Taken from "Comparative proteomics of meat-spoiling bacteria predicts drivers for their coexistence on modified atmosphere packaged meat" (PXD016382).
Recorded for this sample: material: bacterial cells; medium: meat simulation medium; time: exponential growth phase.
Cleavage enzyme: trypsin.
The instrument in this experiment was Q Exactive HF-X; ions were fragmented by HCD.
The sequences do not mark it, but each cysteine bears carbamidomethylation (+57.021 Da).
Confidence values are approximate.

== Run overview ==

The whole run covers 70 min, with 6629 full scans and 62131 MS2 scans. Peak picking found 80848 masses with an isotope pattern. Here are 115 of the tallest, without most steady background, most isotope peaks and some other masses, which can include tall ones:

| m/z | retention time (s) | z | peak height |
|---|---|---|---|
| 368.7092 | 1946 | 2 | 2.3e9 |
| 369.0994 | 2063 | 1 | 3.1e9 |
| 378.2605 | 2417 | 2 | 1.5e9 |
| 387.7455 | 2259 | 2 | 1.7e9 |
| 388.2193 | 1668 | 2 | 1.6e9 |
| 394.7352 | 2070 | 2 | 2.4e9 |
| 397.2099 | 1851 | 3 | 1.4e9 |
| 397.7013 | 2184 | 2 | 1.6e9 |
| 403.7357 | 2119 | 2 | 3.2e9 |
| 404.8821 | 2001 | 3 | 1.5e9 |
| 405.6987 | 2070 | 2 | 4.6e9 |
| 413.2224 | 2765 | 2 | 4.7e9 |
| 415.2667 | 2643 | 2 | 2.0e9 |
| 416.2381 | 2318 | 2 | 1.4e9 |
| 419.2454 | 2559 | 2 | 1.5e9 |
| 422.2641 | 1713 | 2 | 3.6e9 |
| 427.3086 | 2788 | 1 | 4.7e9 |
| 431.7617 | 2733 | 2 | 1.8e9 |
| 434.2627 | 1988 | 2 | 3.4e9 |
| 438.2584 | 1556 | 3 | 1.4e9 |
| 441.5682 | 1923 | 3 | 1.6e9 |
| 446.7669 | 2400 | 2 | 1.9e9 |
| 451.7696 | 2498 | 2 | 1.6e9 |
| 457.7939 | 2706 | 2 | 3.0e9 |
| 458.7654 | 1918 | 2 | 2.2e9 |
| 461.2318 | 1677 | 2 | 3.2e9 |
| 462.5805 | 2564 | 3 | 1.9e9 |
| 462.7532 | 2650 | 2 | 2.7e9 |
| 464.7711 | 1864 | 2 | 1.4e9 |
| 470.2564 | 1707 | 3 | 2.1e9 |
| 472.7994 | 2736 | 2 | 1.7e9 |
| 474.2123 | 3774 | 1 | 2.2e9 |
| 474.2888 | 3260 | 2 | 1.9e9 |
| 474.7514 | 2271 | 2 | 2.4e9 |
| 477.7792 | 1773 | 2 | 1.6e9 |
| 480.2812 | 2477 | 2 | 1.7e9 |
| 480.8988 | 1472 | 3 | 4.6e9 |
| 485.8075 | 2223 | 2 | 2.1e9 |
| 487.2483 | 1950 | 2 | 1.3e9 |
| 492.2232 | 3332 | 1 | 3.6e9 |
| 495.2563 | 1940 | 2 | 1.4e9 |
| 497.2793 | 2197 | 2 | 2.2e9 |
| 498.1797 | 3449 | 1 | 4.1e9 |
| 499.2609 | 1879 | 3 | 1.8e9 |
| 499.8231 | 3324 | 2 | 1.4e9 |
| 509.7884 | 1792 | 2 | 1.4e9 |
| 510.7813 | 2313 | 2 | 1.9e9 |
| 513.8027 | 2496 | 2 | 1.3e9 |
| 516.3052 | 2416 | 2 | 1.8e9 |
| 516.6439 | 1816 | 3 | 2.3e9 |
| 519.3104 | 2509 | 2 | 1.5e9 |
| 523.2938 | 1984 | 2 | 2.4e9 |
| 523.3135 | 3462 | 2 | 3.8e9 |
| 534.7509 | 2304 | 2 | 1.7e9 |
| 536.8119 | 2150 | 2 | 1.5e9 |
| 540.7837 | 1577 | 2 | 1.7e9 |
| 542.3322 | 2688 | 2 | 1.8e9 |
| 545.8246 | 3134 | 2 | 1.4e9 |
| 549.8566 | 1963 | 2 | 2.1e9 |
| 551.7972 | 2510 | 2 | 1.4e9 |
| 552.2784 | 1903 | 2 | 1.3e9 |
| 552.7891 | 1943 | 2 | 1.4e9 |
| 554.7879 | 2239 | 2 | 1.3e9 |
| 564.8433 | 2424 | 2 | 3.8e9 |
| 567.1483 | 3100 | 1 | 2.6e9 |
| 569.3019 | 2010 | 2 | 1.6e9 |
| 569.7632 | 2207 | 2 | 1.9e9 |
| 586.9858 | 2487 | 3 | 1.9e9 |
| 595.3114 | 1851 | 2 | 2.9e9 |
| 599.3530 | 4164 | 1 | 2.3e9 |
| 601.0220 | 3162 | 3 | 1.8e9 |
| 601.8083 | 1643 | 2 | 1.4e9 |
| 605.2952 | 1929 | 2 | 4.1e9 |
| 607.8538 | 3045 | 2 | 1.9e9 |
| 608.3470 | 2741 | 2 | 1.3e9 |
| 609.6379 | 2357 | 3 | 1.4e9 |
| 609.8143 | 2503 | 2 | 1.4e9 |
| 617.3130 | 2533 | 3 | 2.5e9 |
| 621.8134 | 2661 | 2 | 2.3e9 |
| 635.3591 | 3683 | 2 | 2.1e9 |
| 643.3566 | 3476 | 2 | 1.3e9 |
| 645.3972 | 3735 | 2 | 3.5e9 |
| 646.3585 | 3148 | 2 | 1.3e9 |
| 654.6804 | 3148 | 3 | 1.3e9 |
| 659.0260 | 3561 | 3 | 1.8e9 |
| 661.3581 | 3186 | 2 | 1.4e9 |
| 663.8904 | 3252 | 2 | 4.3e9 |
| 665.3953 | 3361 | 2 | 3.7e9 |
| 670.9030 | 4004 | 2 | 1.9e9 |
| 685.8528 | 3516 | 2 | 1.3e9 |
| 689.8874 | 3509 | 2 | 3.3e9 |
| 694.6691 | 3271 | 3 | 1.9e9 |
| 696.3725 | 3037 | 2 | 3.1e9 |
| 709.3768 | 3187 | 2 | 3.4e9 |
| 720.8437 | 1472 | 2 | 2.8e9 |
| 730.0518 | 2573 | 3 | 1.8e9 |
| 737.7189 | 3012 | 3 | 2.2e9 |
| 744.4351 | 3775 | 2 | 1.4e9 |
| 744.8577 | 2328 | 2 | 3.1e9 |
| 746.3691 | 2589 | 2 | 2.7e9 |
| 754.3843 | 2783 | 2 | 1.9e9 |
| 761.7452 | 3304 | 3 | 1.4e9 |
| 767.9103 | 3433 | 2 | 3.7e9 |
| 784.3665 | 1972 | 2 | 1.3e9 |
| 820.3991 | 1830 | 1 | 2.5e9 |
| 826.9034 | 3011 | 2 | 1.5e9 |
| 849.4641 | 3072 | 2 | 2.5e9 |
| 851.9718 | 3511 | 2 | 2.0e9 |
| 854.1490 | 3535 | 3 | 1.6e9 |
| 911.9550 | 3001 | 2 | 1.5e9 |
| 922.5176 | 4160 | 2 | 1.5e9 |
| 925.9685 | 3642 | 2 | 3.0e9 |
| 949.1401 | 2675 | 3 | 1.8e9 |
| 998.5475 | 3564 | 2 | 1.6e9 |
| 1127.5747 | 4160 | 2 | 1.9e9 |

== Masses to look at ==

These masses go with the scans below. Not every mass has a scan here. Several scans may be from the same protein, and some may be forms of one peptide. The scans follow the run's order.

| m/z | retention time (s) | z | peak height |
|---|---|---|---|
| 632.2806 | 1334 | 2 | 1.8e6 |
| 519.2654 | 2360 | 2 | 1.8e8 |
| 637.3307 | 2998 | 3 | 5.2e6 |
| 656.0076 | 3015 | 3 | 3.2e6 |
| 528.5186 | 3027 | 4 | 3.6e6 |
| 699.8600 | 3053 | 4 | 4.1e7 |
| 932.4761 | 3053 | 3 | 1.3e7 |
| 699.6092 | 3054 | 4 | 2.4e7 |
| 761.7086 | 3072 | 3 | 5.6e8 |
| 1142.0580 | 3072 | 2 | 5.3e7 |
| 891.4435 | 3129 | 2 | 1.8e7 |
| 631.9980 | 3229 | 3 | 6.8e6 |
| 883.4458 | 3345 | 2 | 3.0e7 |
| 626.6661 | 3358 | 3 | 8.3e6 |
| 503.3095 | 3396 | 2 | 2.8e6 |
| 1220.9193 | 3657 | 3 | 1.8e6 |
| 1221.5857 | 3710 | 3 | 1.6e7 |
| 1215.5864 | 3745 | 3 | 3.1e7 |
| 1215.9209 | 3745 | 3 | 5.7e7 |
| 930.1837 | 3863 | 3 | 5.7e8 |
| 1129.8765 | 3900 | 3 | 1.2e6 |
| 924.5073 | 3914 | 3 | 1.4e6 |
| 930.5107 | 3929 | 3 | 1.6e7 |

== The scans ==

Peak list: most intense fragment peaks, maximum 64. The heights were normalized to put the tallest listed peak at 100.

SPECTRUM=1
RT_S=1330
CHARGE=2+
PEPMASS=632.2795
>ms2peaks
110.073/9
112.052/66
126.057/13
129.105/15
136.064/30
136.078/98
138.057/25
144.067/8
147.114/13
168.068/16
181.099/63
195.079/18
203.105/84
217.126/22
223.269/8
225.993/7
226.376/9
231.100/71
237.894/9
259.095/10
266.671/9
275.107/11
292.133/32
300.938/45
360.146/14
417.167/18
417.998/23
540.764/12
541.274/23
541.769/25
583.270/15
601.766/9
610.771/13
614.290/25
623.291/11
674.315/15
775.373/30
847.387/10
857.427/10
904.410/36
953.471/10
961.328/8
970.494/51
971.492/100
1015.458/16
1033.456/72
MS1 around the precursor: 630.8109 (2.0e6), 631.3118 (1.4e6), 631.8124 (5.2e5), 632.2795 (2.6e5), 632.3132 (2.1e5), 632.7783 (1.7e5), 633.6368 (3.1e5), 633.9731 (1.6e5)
Fragment ions: 417.167: y4, 674.315: y6, 775.373: y7, 904.410: y8, 1033.456: y9, 231.100: b2, 360.146: b3, 847.387: b7, 1015.458: y9-H2O, 203.105: a2
Match: TEEETTRPADD, probability 99%

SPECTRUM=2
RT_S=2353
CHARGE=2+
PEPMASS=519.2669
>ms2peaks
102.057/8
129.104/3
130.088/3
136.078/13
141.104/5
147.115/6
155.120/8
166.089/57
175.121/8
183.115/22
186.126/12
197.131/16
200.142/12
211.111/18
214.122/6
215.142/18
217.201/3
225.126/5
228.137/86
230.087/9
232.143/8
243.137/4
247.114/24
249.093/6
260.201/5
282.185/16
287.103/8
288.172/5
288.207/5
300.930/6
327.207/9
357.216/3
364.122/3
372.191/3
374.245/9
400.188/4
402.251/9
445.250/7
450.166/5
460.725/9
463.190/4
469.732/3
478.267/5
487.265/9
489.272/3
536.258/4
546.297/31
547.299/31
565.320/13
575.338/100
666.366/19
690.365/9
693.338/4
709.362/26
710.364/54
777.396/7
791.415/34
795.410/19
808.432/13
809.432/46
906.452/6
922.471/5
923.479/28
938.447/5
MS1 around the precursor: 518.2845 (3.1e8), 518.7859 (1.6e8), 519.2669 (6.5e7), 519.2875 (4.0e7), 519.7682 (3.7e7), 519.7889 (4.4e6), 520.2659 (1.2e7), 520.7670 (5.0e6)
Fragment ions: 175.121: y1, 232.143: y2, 575.338: y5, 288.172: y5++, 690.365: y6, 791.415: y7, 938.447: y8, 469.732: y8++, 247.114: b2, 463.190: b4, 460.725: y8-H2O++, 183.115: b2-CH4SO, 487.265: prec-CH4SO++, 364.122: internal-M[Oxidation]TD
Match: VM[Oxidation]TDPFVGR, probability 99%
Likely co-fragmented peptide: INVYGDNLK/2 at m/z 518.28, with 147.115: y1, 228.137: b2, 260.201: y2, 327.207: b3, 374.245: y3, 489.272: y4, 546.297: y5, 709.362: y6, 808.432: y7, 922.471: y8

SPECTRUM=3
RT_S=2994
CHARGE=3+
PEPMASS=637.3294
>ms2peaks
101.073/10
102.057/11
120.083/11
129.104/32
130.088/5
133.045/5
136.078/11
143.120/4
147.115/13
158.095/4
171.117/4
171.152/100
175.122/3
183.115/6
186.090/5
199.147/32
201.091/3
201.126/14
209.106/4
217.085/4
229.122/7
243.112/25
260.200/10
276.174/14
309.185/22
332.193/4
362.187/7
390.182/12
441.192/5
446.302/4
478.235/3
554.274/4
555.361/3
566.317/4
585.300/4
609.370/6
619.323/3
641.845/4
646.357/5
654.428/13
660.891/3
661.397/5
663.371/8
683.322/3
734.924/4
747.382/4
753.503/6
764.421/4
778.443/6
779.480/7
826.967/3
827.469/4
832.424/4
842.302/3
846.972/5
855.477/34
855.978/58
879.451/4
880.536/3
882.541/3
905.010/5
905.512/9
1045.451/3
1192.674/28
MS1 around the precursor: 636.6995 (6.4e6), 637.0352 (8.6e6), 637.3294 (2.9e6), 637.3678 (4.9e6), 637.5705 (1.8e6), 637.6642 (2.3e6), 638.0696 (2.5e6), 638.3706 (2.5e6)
Fragment ions: 147.115: y1, 441.192: y3, 554.274: y4, 683.322: y5, 555.361: b5, 654.428: b6, 753.503: b7, 882.541: b8, 129.104: y1-H2O, 130.088: y1-NH3, 619.323: y5-CH4SO, 102.057: immonium E
Match: KLIEAVVETDEELM[Oxidation]M[Oxidation]K, probability 90%
Likely co-fragmented peptide: VVGGQFKPNTTGIYSVLK/3 at m/z 636.70, with 199.147: b2, 260.200: y2, 446.302: y4, 609.370: y5, 779.480: y7, 1192.674: y11

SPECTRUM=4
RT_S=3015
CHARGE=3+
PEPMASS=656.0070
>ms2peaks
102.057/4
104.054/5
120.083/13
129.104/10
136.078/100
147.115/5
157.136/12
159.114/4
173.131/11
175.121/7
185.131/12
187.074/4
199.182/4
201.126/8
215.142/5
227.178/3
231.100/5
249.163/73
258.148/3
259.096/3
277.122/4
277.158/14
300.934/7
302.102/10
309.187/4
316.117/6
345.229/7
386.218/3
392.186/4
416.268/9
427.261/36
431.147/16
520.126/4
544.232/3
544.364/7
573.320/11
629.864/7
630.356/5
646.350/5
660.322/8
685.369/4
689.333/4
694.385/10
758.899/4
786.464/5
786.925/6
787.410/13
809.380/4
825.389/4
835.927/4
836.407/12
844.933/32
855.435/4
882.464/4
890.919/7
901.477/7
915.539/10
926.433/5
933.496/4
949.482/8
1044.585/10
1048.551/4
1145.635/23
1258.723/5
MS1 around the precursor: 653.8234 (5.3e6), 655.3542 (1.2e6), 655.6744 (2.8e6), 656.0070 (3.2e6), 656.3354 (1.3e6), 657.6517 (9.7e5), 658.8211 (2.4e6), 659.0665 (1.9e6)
Fragment ions: 175.121: y1, 345.229: y3, 416.268: y4, 544.364: y5, 915.539: y8, 1044.585: y9, 1145.635: y10, 573.320: y10++, 1258.723: y11, 629.864: y11++, 694.385: y12++, 758.899: y13++, 787.410: y14++, 844.933: y15++, 901.477: y16++, 277.158: b2, 392.186: b3, 835.927: y15-H2O++, 249.163: a2, 187.074: internal-GE, 215.142: internal-IT, 231.100: internal-TE, 259.096: internal-EE, 302.102: internal-DGE, 316.117: internal-GEE, 431.147: internal-DGEE, 102.057: immonium E, 136.078: immonium Y
Match: YLDGEEITEEELKAGIR picked at isotope +1, probability 99%

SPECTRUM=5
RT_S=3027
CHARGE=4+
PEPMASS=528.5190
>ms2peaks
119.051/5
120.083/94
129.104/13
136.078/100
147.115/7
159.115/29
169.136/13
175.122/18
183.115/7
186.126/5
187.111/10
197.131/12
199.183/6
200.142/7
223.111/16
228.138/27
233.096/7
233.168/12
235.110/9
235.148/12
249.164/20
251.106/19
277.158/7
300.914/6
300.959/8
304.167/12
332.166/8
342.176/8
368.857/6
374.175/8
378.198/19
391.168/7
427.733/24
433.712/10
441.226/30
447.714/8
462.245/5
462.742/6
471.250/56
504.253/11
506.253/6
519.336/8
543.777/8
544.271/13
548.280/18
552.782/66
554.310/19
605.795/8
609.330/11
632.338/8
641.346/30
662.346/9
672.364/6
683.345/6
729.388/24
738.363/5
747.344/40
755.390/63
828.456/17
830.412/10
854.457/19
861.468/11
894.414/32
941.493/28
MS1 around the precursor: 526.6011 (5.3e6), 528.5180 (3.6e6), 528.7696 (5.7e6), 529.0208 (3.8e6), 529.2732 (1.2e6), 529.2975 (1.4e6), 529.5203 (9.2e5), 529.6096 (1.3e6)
Fragment ions: 175.122: y1, 304.167: y2, 441.226: y3, 554.310: y4, 641.346: y5, 755.390: y6, 378.198: y6++, 854.457: y7, 427.733: y7++, 941.493: y8, 471.250: y8++, 552.782: y9++, 368.857: y9+++, 609.330: y10++, 391.168: b3, 504.253: b4, 747.344: b7, 374.175: b7++, 894.414: b8, 447.714: b8++, 738.363: y6-NH3, 462.245: y8-H2O++, 543.777: y9-H2O++, 544.271: y9-NH3++, 683.345: b7-CH4SO, 830.412: b8-CH4SO, 159.115: internal-SV-CO, 187.111: internal-SV, 223.111: internal-YS-CO, 233.096: internal-YS-H2O, 249.164: internal-LY-CO, 251.106: internal-YS, 277.158: internal-LY, 120.083: immonium F, 136.078: immonium Y
Match: M[Oxidation]DKIGADFLYSVNSLHER, probability 99%

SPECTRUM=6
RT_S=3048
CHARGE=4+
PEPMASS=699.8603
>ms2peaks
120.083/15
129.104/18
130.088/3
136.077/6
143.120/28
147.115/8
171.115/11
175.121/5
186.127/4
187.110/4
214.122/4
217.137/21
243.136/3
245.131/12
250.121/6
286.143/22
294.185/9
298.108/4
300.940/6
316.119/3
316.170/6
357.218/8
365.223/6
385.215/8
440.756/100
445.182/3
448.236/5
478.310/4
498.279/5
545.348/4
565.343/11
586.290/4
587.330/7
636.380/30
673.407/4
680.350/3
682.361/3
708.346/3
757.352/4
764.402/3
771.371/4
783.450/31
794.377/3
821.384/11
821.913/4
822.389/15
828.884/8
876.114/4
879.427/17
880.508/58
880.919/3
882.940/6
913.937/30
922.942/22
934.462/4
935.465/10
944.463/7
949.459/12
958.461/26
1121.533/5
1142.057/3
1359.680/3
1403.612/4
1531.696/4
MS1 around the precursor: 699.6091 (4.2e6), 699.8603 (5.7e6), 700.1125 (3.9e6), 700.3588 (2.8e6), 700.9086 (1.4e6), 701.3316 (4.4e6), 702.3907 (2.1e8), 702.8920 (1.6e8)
Fragment ions: 147.115: y1, 294.185: y2, 365.223: y3, 478.310: y4, 565.343: y5, 636.380: y6, 783.450: y7, 880.508: y8, 440.756: y8++, 1142.057: y21++, 171.115: b2, 286.143: b3, 385.215: b4, 680.350: b12++, 764.402: b14++, 821.913: b15++, 879.427: b16++, 922.942: b17++, 958.461: b18++, 129.104: y1-H2O, 130.088: y1-NH3, 913.937: b17-H2O++, 949.459: b18-H2O++, 143.120: a2, 357.218: a4, 217.137: internal-PF-CO, 245.131: internal-PF, 316.170: internal-APF, 587.330: internal-PFASLA, 120.083: immonium F
Match: GIDVKTEEETTRPADDSAPFASLAFK picked at isotope +1, probability 99%

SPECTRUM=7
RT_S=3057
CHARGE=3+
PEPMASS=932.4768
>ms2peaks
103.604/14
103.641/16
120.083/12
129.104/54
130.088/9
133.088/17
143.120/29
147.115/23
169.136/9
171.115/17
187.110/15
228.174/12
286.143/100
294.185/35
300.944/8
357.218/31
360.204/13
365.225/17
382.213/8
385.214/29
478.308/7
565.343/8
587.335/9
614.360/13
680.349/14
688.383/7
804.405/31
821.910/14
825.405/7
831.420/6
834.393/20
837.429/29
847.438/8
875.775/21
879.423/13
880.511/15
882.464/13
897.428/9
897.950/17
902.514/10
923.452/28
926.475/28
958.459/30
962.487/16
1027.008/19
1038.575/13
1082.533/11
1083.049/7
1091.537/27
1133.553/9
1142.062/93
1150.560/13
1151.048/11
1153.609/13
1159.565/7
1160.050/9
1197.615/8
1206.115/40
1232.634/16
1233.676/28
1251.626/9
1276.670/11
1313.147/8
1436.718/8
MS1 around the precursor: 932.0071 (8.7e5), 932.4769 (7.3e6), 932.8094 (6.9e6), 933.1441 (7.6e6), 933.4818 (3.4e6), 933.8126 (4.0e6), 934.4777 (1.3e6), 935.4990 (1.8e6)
Fragment ions: 147.115: y1, 294.185: y2, 365.225: y3, 478.308: y4, 565.343: y5, 880.511: y8, 1038.575: y10, 1153.609: y11, 1436.718: y14, 847.438: y16++, 962.487: y18++, 1027.008: y19++, 1091.537: y20++, 1142.062: y21++, 1206.115: y22++, 837.429: y23+++, 1313.147: y24++, 875.775: y24+++, 171.115: b2, 286.143: b3, 385.214: b4, 614.360: b6, 680.349: b12++, 821.910: b15++, 879.423: b16++, 958.459: b18++, 1159.565: b22++, 1251.626: b24++, 129.104: y1-H2O, 130.088: y1-NH3, 1082.533: y20-H2O++, 1133.553: y21-NH3++, 1150.560: b22-H2O++, 1151.048: b22-NH3++, 143.120: a2, 357.218: a4, 926.475: prec-H2O+++, 228.174: internal-VK, 120.083: immonium F
Match: GIDVKTEEETTRPADDSAPFASLAFK, probability 99%

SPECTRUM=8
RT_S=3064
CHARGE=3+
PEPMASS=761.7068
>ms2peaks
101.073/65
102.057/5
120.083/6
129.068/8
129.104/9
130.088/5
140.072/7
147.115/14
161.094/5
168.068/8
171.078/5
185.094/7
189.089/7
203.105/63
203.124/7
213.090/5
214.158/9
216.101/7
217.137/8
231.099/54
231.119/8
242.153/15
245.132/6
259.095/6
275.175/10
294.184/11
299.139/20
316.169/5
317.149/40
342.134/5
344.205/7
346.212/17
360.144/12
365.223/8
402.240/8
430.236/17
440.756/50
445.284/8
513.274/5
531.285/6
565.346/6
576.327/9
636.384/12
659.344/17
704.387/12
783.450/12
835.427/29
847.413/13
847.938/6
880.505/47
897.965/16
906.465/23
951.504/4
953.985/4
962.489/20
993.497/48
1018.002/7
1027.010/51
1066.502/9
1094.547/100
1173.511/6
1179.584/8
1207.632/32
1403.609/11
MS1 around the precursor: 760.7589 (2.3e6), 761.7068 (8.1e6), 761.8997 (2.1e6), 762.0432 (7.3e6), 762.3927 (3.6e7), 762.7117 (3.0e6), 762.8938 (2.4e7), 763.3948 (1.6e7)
Relative to scan 7, the neutral mass is about 512.31 Da lighter. Shared peaks include scan 7's y1, y2, y3, y5, y8, y18++ and y19++.
Fragment ions: 147.115: y1, 294.184: y2, 365.223: y3, 565.346: y5, 636.384: y6, 783.450: y7, 880.505: y8, 440.756: y8++, 897.965: y17++, 962.489: y18++, 1027.010: y19++, 231.099: b2, 360.144: b3, 1403.609: b13, 129.104: y1-H2O, 130.088: y1-NH3, 1018.002: y19-H2O++, 213.090: b2-H2O, 342.134: b3-H2O, 203.105: a2, 316.169: internal-APF, 102.057: immonium E, 120.083: immonium F
Match: TEEETTRPADDSAPFASLAFK, probability 90%
Likely co-fragmented peptide: TSQITSAMQMVAGAK/2 at m/z 762.39, with 189.089: b2, 275.175: y3, 317.149: b3, 346.212: y4, 430.236: b4, 445.284: y5, 531.285: b5, 576.327: y6, 704.387: y7, 835.427: y8, 906.465: y9, 993.497: y10, 1094.547: y11, 1207.632: y12

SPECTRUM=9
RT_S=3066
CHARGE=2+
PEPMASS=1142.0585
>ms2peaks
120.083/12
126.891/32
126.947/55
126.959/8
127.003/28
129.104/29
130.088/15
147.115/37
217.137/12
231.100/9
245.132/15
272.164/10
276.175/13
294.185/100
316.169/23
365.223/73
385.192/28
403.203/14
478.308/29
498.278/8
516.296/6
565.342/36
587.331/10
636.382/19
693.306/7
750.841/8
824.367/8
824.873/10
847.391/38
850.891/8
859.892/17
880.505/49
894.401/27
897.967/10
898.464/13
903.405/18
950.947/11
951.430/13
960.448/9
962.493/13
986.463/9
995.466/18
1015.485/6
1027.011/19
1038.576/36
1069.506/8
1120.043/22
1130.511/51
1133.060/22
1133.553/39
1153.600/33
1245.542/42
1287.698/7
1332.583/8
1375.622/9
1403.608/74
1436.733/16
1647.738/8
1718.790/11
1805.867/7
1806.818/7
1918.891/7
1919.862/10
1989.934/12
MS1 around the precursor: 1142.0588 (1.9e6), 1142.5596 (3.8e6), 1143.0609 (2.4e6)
The same neutral mass as scan 8, at another charge and at about the same time. Shared peaks include scan 8's y2, y3, y5, y6, y8, y17++, y18++ and y19++.
Fragment ions: 147.115: y1, 294.185: y2, 365.223: y3, 478.308: y4, 565.342: y5, 636.382: y6, 880.505: y8, 1038.576: y10, 1153.600: y11, 1436.733: y14, 897.967: y17++, 962.493: y18++, 1027.011: y19++, 231.100: b2, 847.391: b7, 1015.485: b9, 1130.511: b10, 1245.542: b11, 1332.583: b12, 1403.608: b13, 750.841: b14++, 1647.738: b15, 824.367: b15++, 1718.790: b16, 859.892: b16++, 903.405: b17++, 1918.891: b18, 1989.934: b19, 995.466: b19++, 129.104: y1-H2O, 130.088: y1-NH3, 276.175: y2-H2O, 693.306: b13-H2O++, 850.891: b16-H2O++, 894.401: b17-H2O++, 950.947: b18-H2O++, 951.430: b18-NH3++, 986.463: b19-H2O++, 1375.622: a13, 1133.060: prec-H2O++, 1133.553: prec-NH3++, 217.137: internal-PF-CO, 245.132: internal-PF, 272.164: internal-ASL, 316.169: internal-APF, 403.203: internal-SAPF, 587.331: internal-PFASLA, 120.083: immonium F, 824.873: b15++ M+1, 898.464: y17++ M+1
Match: TEEETTRPADDSAPFASLAFK, probability 99%

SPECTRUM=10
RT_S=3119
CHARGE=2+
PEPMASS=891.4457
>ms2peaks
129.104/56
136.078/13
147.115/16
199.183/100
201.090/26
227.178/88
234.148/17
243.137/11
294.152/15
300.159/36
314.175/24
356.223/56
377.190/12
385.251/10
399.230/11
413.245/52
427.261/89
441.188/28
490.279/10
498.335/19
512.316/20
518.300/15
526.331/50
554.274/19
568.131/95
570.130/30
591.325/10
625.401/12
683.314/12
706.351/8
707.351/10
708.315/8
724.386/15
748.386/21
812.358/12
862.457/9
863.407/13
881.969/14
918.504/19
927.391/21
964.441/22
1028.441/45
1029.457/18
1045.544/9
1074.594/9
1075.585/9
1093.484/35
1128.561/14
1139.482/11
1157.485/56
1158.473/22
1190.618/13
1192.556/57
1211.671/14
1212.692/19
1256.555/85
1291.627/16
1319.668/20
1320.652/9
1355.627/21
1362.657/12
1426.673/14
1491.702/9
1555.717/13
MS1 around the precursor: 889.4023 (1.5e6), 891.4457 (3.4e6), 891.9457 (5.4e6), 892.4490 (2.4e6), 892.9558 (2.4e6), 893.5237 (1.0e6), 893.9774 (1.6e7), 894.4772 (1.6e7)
Relative to scan 3, the neutral mass is about 128.09 Da lighter. Shared peaks include scan 3's y1, y3, y4 and y5. Moved by the same mass: scan 3's b5 to 427.261 (b4 here), b6 to 526.331 (b5 here), b7 to 625.401 (b6 here).
Fragment ions: 147.115: y1, 294.152: y2, 441.188: y3, 554.274: y4, 683.314: y5, 812.358: y6, 927.391: y7, 1028.441: y8, 1157.485: y9, 1256.555: y10, 1355.627: y11, 1426.673: y12, 1555.717: y13, 227.178: b2, 356.223: b3, 427.261: b4, 526.331: b5, 625.401: b6, 129.104: y1-H2O, 377.190: y3-CH4SO, 490.279: y4-CH4SO, 964.441: y8-CH4SO, 1093.484: y9-CH4SO, 1139.482: y9-H2O, 1192.556: y10-CH4SO, 1291.627: y11-CH4SO, 1362.657: y12-CH4SO, 1491.702: y13-CH4SO, 199.183: a2, 498.335: a5, 201.090: internal-EA, 243.137: internal-IE, 300.159: internal-EAV, 314.175: internal-IEA, 399.230: internal-EAVV, 413.245: internal-IEAV
Match: LIEAVVETDEELM[Oxidation]M[Oxidation]K, probability 99%

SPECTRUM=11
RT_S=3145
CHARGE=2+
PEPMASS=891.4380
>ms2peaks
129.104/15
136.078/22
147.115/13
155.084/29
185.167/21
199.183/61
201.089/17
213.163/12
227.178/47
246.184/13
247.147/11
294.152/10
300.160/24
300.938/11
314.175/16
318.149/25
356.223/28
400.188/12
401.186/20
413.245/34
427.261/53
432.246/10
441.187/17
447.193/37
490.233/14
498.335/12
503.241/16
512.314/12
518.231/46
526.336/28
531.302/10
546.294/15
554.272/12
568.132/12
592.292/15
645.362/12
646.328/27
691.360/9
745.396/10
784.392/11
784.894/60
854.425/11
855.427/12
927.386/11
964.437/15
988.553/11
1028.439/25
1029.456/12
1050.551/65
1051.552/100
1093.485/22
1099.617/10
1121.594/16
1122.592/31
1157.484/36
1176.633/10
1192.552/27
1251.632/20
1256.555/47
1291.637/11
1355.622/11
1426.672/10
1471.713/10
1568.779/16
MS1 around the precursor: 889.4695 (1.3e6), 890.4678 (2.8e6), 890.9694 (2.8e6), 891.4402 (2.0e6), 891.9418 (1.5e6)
The same precursor as scan 10 and at about the same time. The peaks in common include scan 10's y3, y4, y7, y8, y9, y10, y11 and y12.
Fragment ions: 147.115: y1, 294.152: y2, 441.187: y3, 554.272: y4, 927.386: y7, 1028.439: y8, 1157.484: y9, 1256.555: y10, 1355.622: y11, 1426.672: y12, 227.178: b2, 356.223: b3, 427.261: b4, 526.336: b5, 129.104: y1-H2O, 964.437: y8-CH4SO, 1093.485: y9-CH4SO, 1192.552: y10-CH4SO, 199.183: a2, 498.335: a5, 300.160: internal-EAV, 314.175: internal-IEA, 413.245: internal-IEAV
Match: LIEAVVETDEELM[Oxidation]M[Oxidation]K, probability 90%

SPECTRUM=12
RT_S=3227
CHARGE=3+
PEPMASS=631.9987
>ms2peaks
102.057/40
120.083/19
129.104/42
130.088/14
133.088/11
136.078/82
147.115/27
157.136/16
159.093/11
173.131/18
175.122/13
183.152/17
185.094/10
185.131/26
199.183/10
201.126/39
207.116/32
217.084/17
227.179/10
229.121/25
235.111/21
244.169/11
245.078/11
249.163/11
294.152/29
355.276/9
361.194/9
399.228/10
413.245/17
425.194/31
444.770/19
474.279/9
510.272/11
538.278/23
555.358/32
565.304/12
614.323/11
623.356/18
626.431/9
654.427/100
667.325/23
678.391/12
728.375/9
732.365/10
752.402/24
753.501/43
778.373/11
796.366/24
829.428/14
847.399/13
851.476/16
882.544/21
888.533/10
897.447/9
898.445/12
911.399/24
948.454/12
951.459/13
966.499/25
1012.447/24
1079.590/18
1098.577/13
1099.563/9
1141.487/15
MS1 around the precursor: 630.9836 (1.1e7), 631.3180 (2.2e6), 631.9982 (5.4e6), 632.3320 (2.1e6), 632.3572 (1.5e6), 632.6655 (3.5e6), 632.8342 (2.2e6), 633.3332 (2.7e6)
Compared with scan 3, this peptide measures about 15.99 Da lighter. Recurring here: that scan's b5, b6, b7, b8 and y1. Moved by the same mass: that scan's y3 to 425.194, y4 to 538.278, y5 to 667.325.
Fragment ions: 147.115: y1, 294.152: y2, 425.194: y3, 538.278: y4, 667.325: y5, 796.366: y6, 911.399: y7, 1012.447: y8, 1141.487: y9, 355.276: b3, 555.358: b5, 654.427: b6, 753.501: b7, 882.544: b8, 129.104: y1-H2O, 130.088: y1-NH3, 361.194: y3-CH4SO, 474.279: y4-CH4SO, 732.365: y6-CH4SO, 847.399: y7-CH4SO, 626.431: a6, 399.228: internal-EAVV, 413.245: internal-IEAV, 102.057: immonium E
Match: KLIEAVVETDEELMM[Oxidation]K, probability 95%

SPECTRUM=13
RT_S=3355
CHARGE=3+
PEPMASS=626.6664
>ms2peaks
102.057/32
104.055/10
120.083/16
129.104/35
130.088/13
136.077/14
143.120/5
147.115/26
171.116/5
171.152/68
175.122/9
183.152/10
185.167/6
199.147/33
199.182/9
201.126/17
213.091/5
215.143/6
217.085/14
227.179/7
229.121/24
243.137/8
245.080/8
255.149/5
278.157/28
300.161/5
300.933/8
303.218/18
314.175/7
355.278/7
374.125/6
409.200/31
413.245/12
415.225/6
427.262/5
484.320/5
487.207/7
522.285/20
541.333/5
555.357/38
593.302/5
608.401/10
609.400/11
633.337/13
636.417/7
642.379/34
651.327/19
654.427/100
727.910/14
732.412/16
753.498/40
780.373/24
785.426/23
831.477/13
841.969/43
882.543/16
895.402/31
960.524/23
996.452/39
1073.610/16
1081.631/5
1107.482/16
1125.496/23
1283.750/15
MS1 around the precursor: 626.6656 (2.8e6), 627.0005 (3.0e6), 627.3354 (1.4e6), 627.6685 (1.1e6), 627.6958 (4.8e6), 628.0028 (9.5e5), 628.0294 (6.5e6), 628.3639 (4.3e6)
Relative to scan 12, the neutral mass is about 16.00 Da lighter. The peaks in common include scan 12's b3, b5, b6, b7, b8 and y1. Moved by the same mass: scan 12's y2 to 278.157, y3 to 409.200, y4 to 522.285, y5 to 651.327, y6 to 780.373.
Fragment ions: 147.115: y1, 278.157: y2, 409.200: y3, 522.285: y4, 651.327: y5, 780.373: y6, 895.402: y7, 996.452: y8, 1125.496: y9, 355.278: b3, 484.320: b4, 555.357: b5, 654.427: b6, 753.498: b7, 882.543: b8, 129.104: y1-H2O, 130.088: y1-NH3, 1107.482: y9-H2O, 636.417: b6-H2O, 143.120: internal-AV-CO, 171.116: internal-AV, 171.152: internal-VV-CO, 199.147: internal-VV, 199.182: internal-LI-CO, 201.126: internal-VE-CO, 215.143: internal-IE-CO, 217.085: internal-TD, 227.179: internal-LI, 229.121: internal-VE, 243.137: internal-IE, 245.080: internal-DE, 300.161: internal-EAV, 314.175: internal-IEA, 374.125: internal-DEE, 413.245: internal-IEAV, 427.262: internal-LIEA, 487.207: internal-DEEL, 102.057: immonium E, 104.055: immonium M
Match: KLIEAVVETDEELMMK, probability 99%

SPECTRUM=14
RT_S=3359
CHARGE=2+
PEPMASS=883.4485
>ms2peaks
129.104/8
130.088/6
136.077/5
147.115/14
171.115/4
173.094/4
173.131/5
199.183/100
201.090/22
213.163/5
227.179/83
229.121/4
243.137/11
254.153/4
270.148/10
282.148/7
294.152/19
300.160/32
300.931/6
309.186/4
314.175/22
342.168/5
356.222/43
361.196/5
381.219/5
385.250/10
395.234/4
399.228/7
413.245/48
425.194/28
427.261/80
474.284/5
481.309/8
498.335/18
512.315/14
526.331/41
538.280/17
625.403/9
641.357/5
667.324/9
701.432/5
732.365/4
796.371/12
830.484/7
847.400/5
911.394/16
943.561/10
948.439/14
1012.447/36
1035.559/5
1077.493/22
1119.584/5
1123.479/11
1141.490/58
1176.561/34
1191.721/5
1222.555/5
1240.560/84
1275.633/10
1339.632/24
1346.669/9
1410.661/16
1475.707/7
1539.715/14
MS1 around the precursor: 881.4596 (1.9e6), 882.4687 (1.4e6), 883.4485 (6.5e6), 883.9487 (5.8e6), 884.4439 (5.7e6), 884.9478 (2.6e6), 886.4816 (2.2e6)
Compared with scan 11, the neutral mass is about 15.98 Da lighter. Shared peaks include that scan's b2, b3, b4, b5, y1 and y2. Moved by the same mass: scan 11's y4 to 538.280, y7 to 911.394, y8 to 1012.447, y9 to 1141.490, y10 to 1240.560.
Fragment ions: 147.115: y1, 294.152: y2, 425.194: y3, 538.280: y4, 667.324: y5, 796.371: y6, 911.394: y7, 1012.447: y8, 1141.490: y9, 1240.560: y10, 1339.632: y11, 1410.661: y12, 1539.715: y13, 227.179: b2, 356.222: b3, 427.261: b4, 526.331: b5, 625.403: b6, 129.104: y1-H2O, 130.088: y1-NH3, 361.196: y3-CH4SO, 474.284: y4-CH4SO, 732.365: y6-CH4SO, 847.400: y7-CH4SO, 1077.493: y9-CH4SO, 1123.479: y9-H2O, 1176.561: y10-CH4SO, 1222.555: y10-H2O, 1275.633: y11-CH4SO, 1346.669: y12-CH4SO, 1475.707: y13-CH4SO, 199.183: a2, 498.335: a5, 171.115: internal-AV, 173.094: internal-EA-CO, 201.090: internal-EA, 229.121: internal-VE, 243.137: internal-IE, 282.148: internal-EAV-H2O, 300.160: internal-EAV, 314.175: internal-IEA, 399.228: internal-EAVV, 413.245: internal-IEAV
Match: LIEAVVETDEELMM[Oxidation]K, probability 95%

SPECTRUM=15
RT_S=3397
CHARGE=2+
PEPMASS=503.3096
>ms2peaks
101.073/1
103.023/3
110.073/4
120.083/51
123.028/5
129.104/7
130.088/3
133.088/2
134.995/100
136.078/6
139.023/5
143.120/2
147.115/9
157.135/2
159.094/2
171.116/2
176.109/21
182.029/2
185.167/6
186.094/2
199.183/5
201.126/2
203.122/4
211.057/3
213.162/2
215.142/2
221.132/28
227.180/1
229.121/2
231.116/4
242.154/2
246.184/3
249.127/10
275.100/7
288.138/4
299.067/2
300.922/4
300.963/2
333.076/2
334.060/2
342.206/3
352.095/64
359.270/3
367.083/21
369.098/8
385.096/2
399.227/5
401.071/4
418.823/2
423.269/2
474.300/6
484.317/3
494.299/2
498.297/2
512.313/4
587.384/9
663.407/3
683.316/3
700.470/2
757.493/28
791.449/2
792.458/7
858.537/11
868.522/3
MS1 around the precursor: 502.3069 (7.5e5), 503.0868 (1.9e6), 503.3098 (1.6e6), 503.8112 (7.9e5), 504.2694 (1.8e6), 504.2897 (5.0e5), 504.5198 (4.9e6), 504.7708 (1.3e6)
Fragment ions: 147.115: y1, 246.184: y2, 359.270: y3, 474.300: y4, 587.384: y5, 700.470: y6, 757.493: y7, 858.537: y8, 249.127: b2, 129.104: y1-H2O, 130.088: y1-NH3, 231.116: b2-H2O, 288.138: b3-H2O, 221.132: a2, 494.299: prec-H2O++, 342.206: internal-IID, 399.227: internal-GIID, 120.083: immonium F
Match: FTGIIDLVK, probability 99%

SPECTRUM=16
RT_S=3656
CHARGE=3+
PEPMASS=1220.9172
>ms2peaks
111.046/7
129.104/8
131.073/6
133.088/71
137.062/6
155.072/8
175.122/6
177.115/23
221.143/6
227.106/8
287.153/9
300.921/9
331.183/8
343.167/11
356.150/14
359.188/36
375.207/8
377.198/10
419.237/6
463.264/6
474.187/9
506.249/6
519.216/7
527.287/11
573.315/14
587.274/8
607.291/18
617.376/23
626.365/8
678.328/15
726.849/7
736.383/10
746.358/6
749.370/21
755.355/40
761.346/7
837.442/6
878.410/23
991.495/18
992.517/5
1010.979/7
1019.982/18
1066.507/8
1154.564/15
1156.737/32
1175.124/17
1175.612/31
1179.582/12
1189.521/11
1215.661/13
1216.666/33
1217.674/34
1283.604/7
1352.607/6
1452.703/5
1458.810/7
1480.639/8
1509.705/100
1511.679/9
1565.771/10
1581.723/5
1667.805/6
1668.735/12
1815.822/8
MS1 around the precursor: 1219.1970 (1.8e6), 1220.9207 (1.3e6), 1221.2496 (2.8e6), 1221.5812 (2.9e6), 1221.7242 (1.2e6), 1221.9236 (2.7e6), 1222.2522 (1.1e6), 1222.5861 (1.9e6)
Fragment ions: 175.122: y1, 377.198: y2, 506.249: y3, 607.291: y4, 678.328: y5, 749.370: y6, 878.410: y7, 991.495: y8, 1154.564: y9, 1283.604: y10, 1509.705: y12, 755.355: y12++, 331.183: b3, 573.315: b5, 736.383: b6, 1066.507: b9, 1179.582: b10, 1452.703: b13, 726.849: b13++, 1565.771: b14, 1019.982: b18++, 359.188: y2-H2O, 746.358: y12-H2O++, 1010.979: b18-H2O++, 343.167: internal-NDL, 356.150: internal-PEE, 474.187: internal-QETD, 519.216: internal-PEEY, 761.346: internal-PEEYLE
Match: MKAEIYTNDLGTDIQETDIPEEYLEAATEW[Oxidation]R, probability 90%

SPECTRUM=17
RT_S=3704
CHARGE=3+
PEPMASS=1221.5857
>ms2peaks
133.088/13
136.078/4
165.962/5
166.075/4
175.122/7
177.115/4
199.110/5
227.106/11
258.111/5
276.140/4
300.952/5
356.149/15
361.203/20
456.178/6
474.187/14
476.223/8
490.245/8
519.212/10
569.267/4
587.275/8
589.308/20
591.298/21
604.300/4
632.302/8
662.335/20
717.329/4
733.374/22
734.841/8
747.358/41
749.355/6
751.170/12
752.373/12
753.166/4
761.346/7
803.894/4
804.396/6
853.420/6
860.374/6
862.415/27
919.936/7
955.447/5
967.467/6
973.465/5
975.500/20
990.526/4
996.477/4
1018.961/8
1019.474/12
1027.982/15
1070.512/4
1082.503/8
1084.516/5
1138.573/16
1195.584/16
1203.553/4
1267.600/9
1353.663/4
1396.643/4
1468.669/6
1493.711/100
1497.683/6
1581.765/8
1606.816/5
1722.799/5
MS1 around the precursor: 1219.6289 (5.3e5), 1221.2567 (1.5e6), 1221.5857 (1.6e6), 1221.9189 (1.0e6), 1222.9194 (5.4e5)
Fragment ions: 175.122: y1, 361.203: y2, 490.245: y3, 591.298: y4, 662.335: y5, 733.374: y6, 862.415: y7, 975.500: y8, 1138.573: y9, 1267.600: y10, 1396.643: y11, 1493.711: y12, 747.358: y12++, 1606.816: y13, 803.894: y13++, 276.140: b2, 476.223: b4, 589.308: b5, 752.373: b6, 853.420: b7, 967.467: b8, 1082.503: b9, 1195.584: b10, 1353.663: b12, 1468.669: b13, 734.841: b13++, 1581.765: b14, 919.936: b16++, 1027.982: b18++, 1084.516: b19++, 1018.961: b18-H2O++, 1019.474: b18-NH3++, 199.110: internal-PE-CO, 227.106: internal-PE, 258.111: internal-QE, 356.149: internal-PEE, 474.187: internal-QETD, 519.212: internal-PEEY, 632.302: internal-PEEYL, 761.346: internal-PEEYLE, 136.078: immonium Y, 804.396: y13++ M+1
Match: M[Oxidation]KAEIYTNDLGTDIQETDIPEEYLEAATEWR picked at isotope +2, probability 99%

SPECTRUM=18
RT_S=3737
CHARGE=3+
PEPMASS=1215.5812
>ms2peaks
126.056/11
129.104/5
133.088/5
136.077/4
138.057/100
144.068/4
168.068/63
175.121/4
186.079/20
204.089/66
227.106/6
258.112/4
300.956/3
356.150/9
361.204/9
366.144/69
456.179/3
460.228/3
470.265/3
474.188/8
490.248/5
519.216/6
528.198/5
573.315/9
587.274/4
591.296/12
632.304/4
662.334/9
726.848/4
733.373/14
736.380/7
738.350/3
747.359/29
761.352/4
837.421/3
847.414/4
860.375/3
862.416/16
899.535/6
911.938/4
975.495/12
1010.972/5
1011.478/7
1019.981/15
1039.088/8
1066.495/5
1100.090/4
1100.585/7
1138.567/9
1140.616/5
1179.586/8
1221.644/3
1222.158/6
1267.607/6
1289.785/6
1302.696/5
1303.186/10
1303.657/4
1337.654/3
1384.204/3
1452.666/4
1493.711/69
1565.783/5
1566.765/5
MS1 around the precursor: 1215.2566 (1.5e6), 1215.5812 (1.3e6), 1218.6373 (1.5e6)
Relative to scan 16, the neutral mass is about 16.01 Da lighter. The peaks in common include scan 16's b5, b6, b9, b10, b13++, b14, b18++ and y1. Shifted by that mass: scan 16's y3 to 490.248, y4 to 591.296, y5 to 662.334, y6 to 733.373, y7 to 862.416.
Fragment ions: 175.121: y1, 361.204: y2, 490.248: y3, 591.296: y4, 662.334: y5, 733.373: y6, 862.416: y7, 975.495: y8, 1138.567: y9, 1267.607: y10, 1493.711: y12, 747.359: y12++, 460.228: b4, 573.315: b5, 736.380: b6, 837.421: b7, 1066.495: b9, 1179.586: b10, 1337.654: b12, 726.848: b13++, 1565.783: b14, 847.414: b15++, 911.938: b16++, 1019.981: b18++, 738.350: y12-H2O++, 1010.972: b18-H2O++, 1011.478: b18-NH3++, 356.150: internal-PEE, 474.188: internal-QETD, 519.216: internal-PEEY, 632.304: internal-PEEYL, 136.077: immonium Y
Match: MKAEIYTNDLGTDIQETDIPEEYLEAATEWR, probability 90%

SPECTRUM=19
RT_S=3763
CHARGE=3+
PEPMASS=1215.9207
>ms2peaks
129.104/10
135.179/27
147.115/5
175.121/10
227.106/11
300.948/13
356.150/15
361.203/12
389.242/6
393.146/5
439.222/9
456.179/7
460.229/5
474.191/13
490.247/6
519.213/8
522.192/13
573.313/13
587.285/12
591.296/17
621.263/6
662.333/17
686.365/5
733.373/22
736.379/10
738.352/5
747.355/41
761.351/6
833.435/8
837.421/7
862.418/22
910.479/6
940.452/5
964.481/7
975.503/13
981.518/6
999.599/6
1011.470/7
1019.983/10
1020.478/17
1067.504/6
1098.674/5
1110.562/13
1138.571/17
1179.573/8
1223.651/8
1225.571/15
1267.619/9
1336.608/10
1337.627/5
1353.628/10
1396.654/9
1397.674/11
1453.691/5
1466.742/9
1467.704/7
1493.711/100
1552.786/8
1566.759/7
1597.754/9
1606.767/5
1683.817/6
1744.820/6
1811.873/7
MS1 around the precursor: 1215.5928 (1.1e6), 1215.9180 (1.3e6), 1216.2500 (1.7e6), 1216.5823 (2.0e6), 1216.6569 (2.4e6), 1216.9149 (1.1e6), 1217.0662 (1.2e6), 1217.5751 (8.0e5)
Fragment ions: 175.121: y1, 361.203: y2, 490.247: y3, 591.296: y4, 662.333: y5, 733.373: y6, 862.418: y7, 975.503: y8, 1138.571: y9, 1267.619: y10, 1396.654: y11, 1493.711: y12, 747.355: y12++, 460.229: b4, 573.313: b5, 736.379: b6, 837.421: b7, 1179.573: b10, 1019.983: b18++, 738.352: y12-H2O++, 1011.470: b18-NH3++, 227.106: internal-PE, 356.150: internal-PEE, 474.191: internal-QETD, 519.213: internal-PEEY, 1020.478: b18++ M+1
Match: MKAEIYTNDLGTDIQETDIPEEYLEAATEWR picked at isotope +1, probability 70% / MKAEIYTN[Deamidated]DLGTDIQETDIPEEYLEAATEWR, probability 25%

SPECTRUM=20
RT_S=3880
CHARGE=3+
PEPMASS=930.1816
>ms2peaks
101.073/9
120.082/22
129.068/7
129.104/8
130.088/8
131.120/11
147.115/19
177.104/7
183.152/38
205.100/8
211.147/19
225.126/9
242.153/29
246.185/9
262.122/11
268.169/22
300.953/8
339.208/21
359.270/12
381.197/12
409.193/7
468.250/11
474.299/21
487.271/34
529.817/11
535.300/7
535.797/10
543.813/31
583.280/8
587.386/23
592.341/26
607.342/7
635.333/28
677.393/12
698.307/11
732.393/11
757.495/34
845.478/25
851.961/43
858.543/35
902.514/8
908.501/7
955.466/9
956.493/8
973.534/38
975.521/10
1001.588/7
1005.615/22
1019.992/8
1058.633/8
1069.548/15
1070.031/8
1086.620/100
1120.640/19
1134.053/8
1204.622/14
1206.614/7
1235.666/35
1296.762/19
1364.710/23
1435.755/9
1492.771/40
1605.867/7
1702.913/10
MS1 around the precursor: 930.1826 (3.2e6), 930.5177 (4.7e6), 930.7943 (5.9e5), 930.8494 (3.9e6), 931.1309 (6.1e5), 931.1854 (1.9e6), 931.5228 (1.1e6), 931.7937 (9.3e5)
Against scan 15, the neutral mass is about 1782.92 Da heavier. Shared peaks include scan 15's y1, y2, y3, y4, y5, y7 and y8.
Fragment ions: 147.115: y1, 246.185: y2, 359.270: y3, 474.299: y4, 587.386: y5, 757.495: y7, 858.543: y8, 1005.615: y9, 1120.640: y10, 1235.666: y11, 1364.710: y12, 1435.755: y13, 1492.771: y14, 1605.867: y15, 1702.913: y16, 851.961: y16++, 908.501: y17++, 242.153: b2, 635.333: b6, 732.393: b7, 845.478: b8, 973.534: b9, 487.271: b9++, 1086.620: b10, 543.813: b10++, 592.341: b11++, 1296.762: b12, 677.393: b13++, 129.104: y1-H2O, 130.088: y1-NH3, 225.126: b2-NH3, 535.300: b10-NH3++, 607.342: a6, 129.068: internal-GA, 183.152: internal-PI-CO, 211.147: internal-PI, 268.169: internal-PIG, 339.208: internal-PIQ, 468.250: internal-PIGAE, 583.280: internal-PIGAED, 101.073: immonium Q, 120.082: immonium F
Match: LQANAHPIQLPIGAEDDFTGIIDLVK, probability 99%
Likely co-fragmented peptide: GFGFIEVEGGEDVFVHFSAIQGDGFK/3 at m/z 930.13, with 205.100: b2, 262.122: b3, 409.193: b4, 1069.548: y10, 1206.614: y11

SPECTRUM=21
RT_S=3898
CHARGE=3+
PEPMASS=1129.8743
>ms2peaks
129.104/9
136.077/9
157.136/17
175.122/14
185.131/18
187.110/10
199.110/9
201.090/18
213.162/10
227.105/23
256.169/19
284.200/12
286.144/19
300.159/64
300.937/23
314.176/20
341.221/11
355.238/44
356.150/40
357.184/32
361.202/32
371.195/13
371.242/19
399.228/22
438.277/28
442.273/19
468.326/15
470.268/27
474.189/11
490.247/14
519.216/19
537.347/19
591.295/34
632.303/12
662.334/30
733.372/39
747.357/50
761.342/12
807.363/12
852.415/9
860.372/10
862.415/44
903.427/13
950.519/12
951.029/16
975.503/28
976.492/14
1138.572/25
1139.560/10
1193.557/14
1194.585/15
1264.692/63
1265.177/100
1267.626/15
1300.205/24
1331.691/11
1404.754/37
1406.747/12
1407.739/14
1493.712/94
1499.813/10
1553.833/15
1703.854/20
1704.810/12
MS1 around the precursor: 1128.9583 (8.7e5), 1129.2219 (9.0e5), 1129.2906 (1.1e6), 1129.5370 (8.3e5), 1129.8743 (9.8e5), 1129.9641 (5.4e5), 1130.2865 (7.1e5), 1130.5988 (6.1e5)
Fragment ions: 175.122: y1, 361.202: y2, 490.247: y3, 591.295: y4, 662.334: y5, 733.372: y6, 862.415: y7, 975.503: y8, 1138.572: y9, 1493.712: y12, 747.357: y12++, 201.090: b2, 314.176: b3, 807.363: b7, 1193.557: b11, 1704.810: y14-NH3, 852.415: y14-H2O++, 903.427: b8-NH3, 286.144: internal-DLG, 356.150: internal-PEE, 357.184: internal-DIQ, 371.195: internal-IQE, 474.189: internal-QETD, 519.216: internal-PEEY, 632.303: internal-PEEYL, 761.342: internal-PEEYLE, 136.077: immonium Y
Match: AEIYTNDLGTDIQETDIPEEYLEAATEWR picked at isotope +2, probability 85%

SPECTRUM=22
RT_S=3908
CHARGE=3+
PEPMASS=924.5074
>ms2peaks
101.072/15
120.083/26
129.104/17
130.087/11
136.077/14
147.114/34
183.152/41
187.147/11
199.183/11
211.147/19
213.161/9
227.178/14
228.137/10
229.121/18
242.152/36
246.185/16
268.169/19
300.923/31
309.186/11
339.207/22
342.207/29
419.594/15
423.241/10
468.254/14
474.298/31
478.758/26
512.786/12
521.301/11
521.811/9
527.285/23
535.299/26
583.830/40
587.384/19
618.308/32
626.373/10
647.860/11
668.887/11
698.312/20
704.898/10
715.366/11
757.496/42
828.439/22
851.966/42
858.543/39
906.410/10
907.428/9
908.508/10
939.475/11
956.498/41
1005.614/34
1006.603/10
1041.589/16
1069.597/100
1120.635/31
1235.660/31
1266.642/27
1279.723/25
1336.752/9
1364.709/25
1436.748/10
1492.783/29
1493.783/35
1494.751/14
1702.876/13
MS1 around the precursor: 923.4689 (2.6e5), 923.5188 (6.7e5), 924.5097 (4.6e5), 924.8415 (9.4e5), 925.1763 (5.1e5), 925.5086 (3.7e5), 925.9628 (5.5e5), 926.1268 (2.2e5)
Relative to scan 20, the neutral mass is about 17.02 Da lighter. Shared peaks include that scan's y8, y9, y10, y11, y12, y14, y16++ and y17++. Shifted by that mass, divided by the ion's charge: scan 20's b6 to 618.308, b7 to 715.366, b8 to 828.439, b9 to 956.498, b9++ to 478.758.
Fragment ions: 147.114: y1, 246.185: y2, 474.298: y4, 587.384: y5, 757.496: y7, 858.543: y8, 1005.614: y9, 1120.635: y10, 1235.660: y11, 1364.709: y12, 1492.783: y14, 851.966: y16++, 908.508: y17++, 242.152: b2, 618.308: b6, 715.366: b7, 828.439: b8, 956.498: b9, 478.758: b9++, 1069.597: b10, 535.299: b10++, 583.830: b11++, 1279.723: b12, 1336.752: b13, 668.887: b13++, 129.104: y1-H2O, 130.087: y1-NH3, 939.475: b9-NH3, 183.152: internal-PI-CO, 199.183: internal-II-CO, 211.147: internal-PI, 213.161: internal-LV, 227.178: internal-II, 229.121: internal-ID, 268.169: internal-PIG, 339.207: internal-PIQ, 342.207: internal-IID, 468.254: internal-PIGAE, 101.072: immonium Q, 120.083: immonium F, 1493.783: y14 M+1
Match: LQAN[Ammonia-loss]AHPIQLPIGAEDDFTGIIDLVK, probability 70%

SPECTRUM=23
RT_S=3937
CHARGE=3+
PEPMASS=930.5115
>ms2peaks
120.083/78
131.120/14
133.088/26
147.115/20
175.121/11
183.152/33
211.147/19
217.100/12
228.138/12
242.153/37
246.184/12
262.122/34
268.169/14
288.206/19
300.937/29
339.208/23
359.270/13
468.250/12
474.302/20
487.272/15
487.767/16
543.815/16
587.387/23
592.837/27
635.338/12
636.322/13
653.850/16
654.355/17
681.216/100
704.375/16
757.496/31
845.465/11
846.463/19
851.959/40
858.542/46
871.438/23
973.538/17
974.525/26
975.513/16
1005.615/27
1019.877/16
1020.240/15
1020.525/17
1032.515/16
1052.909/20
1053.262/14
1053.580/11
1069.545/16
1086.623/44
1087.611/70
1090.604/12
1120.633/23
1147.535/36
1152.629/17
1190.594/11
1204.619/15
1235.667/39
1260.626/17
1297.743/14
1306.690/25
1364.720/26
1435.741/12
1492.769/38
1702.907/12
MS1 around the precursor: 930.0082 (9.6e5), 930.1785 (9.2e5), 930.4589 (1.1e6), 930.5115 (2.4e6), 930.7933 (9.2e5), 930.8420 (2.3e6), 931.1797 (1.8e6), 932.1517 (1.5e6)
Fragment ions: 147.115: y1, 246.184: y2, 359.270: y3, 474.302: y4, 587.387: y5, 757.496: y7, 858.542: y8, 1005.615: y9, 1120.633: y10, 1235.667: y11, 1364.720: y12, 1435.741: y13, 1492.769: y14, 1702.907: y16, 851.959: y16++, 242.153: b2, 635.338: b6, 845.465: b8, 973.538: b9, 487.272: b9++, 1086.623: b10, 543.815: b10++, 183.152: internal-PI-CO, 211.147: internal-PI, 268.169: internal-PIG, 339.208: internal-PIQ, 468.250: internal-PIGAE, 120.083: immonium F, 846.463: b8 M+1
Match: LQANAHPIQLPIGAEDDFTGIIDLVK picked at isotope +1, probability 45% / LQAN[Deamidated]AHPIQLPIGAEDDFTGIIDLVK, probability 40%

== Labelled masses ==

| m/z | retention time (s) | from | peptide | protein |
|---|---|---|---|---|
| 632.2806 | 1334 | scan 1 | TEEETTRPADD | fusA |
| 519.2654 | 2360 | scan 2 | VM[Oxidation]TDPFVGR | fusA |
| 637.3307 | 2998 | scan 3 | KLIEAVVETDEELM[Oxidation]M[Oxidation]K | fusA |
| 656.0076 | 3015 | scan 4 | YLDGEEITEEELKAGIR picked at isotope +1 | fusA |
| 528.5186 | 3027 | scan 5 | M[Oxidation]DKIGADFLYSVNSLHER | fusA |
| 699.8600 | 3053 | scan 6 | GIDVKTEEETTRPADDSAPFASLAFK picked at isotope +1 | fusA |
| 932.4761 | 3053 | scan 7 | GIDVKTEEETTRPADDSAPFASLAFK | fusA |
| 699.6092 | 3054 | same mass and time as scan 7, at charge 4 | GIDVKTEEETTRPADDSAPFASLAFK | fusA |
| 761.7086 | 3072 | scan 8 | TEEETTRPADDSAPFASLAFK | fusA |
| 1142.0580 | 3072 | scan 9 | TEEETTRPADDSAPFASLAFK | fusA |
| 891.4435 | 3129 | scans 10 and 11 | LIEAVVETDEELM[Oxidation]M[Oxidation]K | fusA |
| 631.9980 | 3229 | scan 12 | KLIEAVVETDEELMM[Oxidation]K | fusA |
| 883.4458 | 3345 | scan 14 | LIEAVVETDEELMM[Oxidation]K | fusA |
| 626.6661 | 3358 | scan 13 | KLIEAVVETDEELMMK | fusA |
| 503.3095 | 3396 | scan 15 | FTGIIDLVK | fusA |
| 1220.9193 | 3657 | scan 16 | MKAEIYTNDLGTDIQETDIPEEYLEAATEW[Oxidation]R | fusA |
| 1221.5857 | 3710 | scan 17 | M[Oxidation]KAEIYTNDLGTDIQETDIPEEYLEAATEWR picked at isotope +2 | fusA |
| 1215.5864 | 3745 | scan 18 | MKAEIYTNDLGTDIQETDIPEEYLEAATEWR | fusA |
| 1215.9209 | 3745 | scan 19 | MKAEIYTNDLGTDIQETDIPEEYLEAATEWR picked at isotope +1 (uncertain) | fusA |
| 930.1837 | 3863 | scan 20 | LQANAHPIQLPIGAEDDFTGIIDLVK | fusA |
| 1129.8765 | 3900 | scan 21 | AEIYTNDLGTDIQETDIPEEYLEAATEWR picked at isotope +2 | fusA |
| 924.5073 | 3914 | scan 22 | LQAN[Ammonia-loss]AHPIQLPIGAEDDFTGIIDLVK (uncertain) | fusA, if the peptide is right |
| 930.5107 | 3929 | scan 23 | LQANAHPIQLPIGAEDDFTGIIDLVK picked at isotope +1 (only a guess) | fusA, if the peptide is right |

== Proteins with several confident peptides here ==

- Scans 1, 2, 3, 4, 5, 6, 7, 8, 9, 10, 11, 12, 13, 14, 15, 16, 17, 18, 19, 20 and 21: 12 peptides of Elongation factor G (fusA, A0AAW9K0S9). These scans cover residues 138-212, 214-246 and 290-324 of its 694 residues. Scans 22 and 23 may belong here too.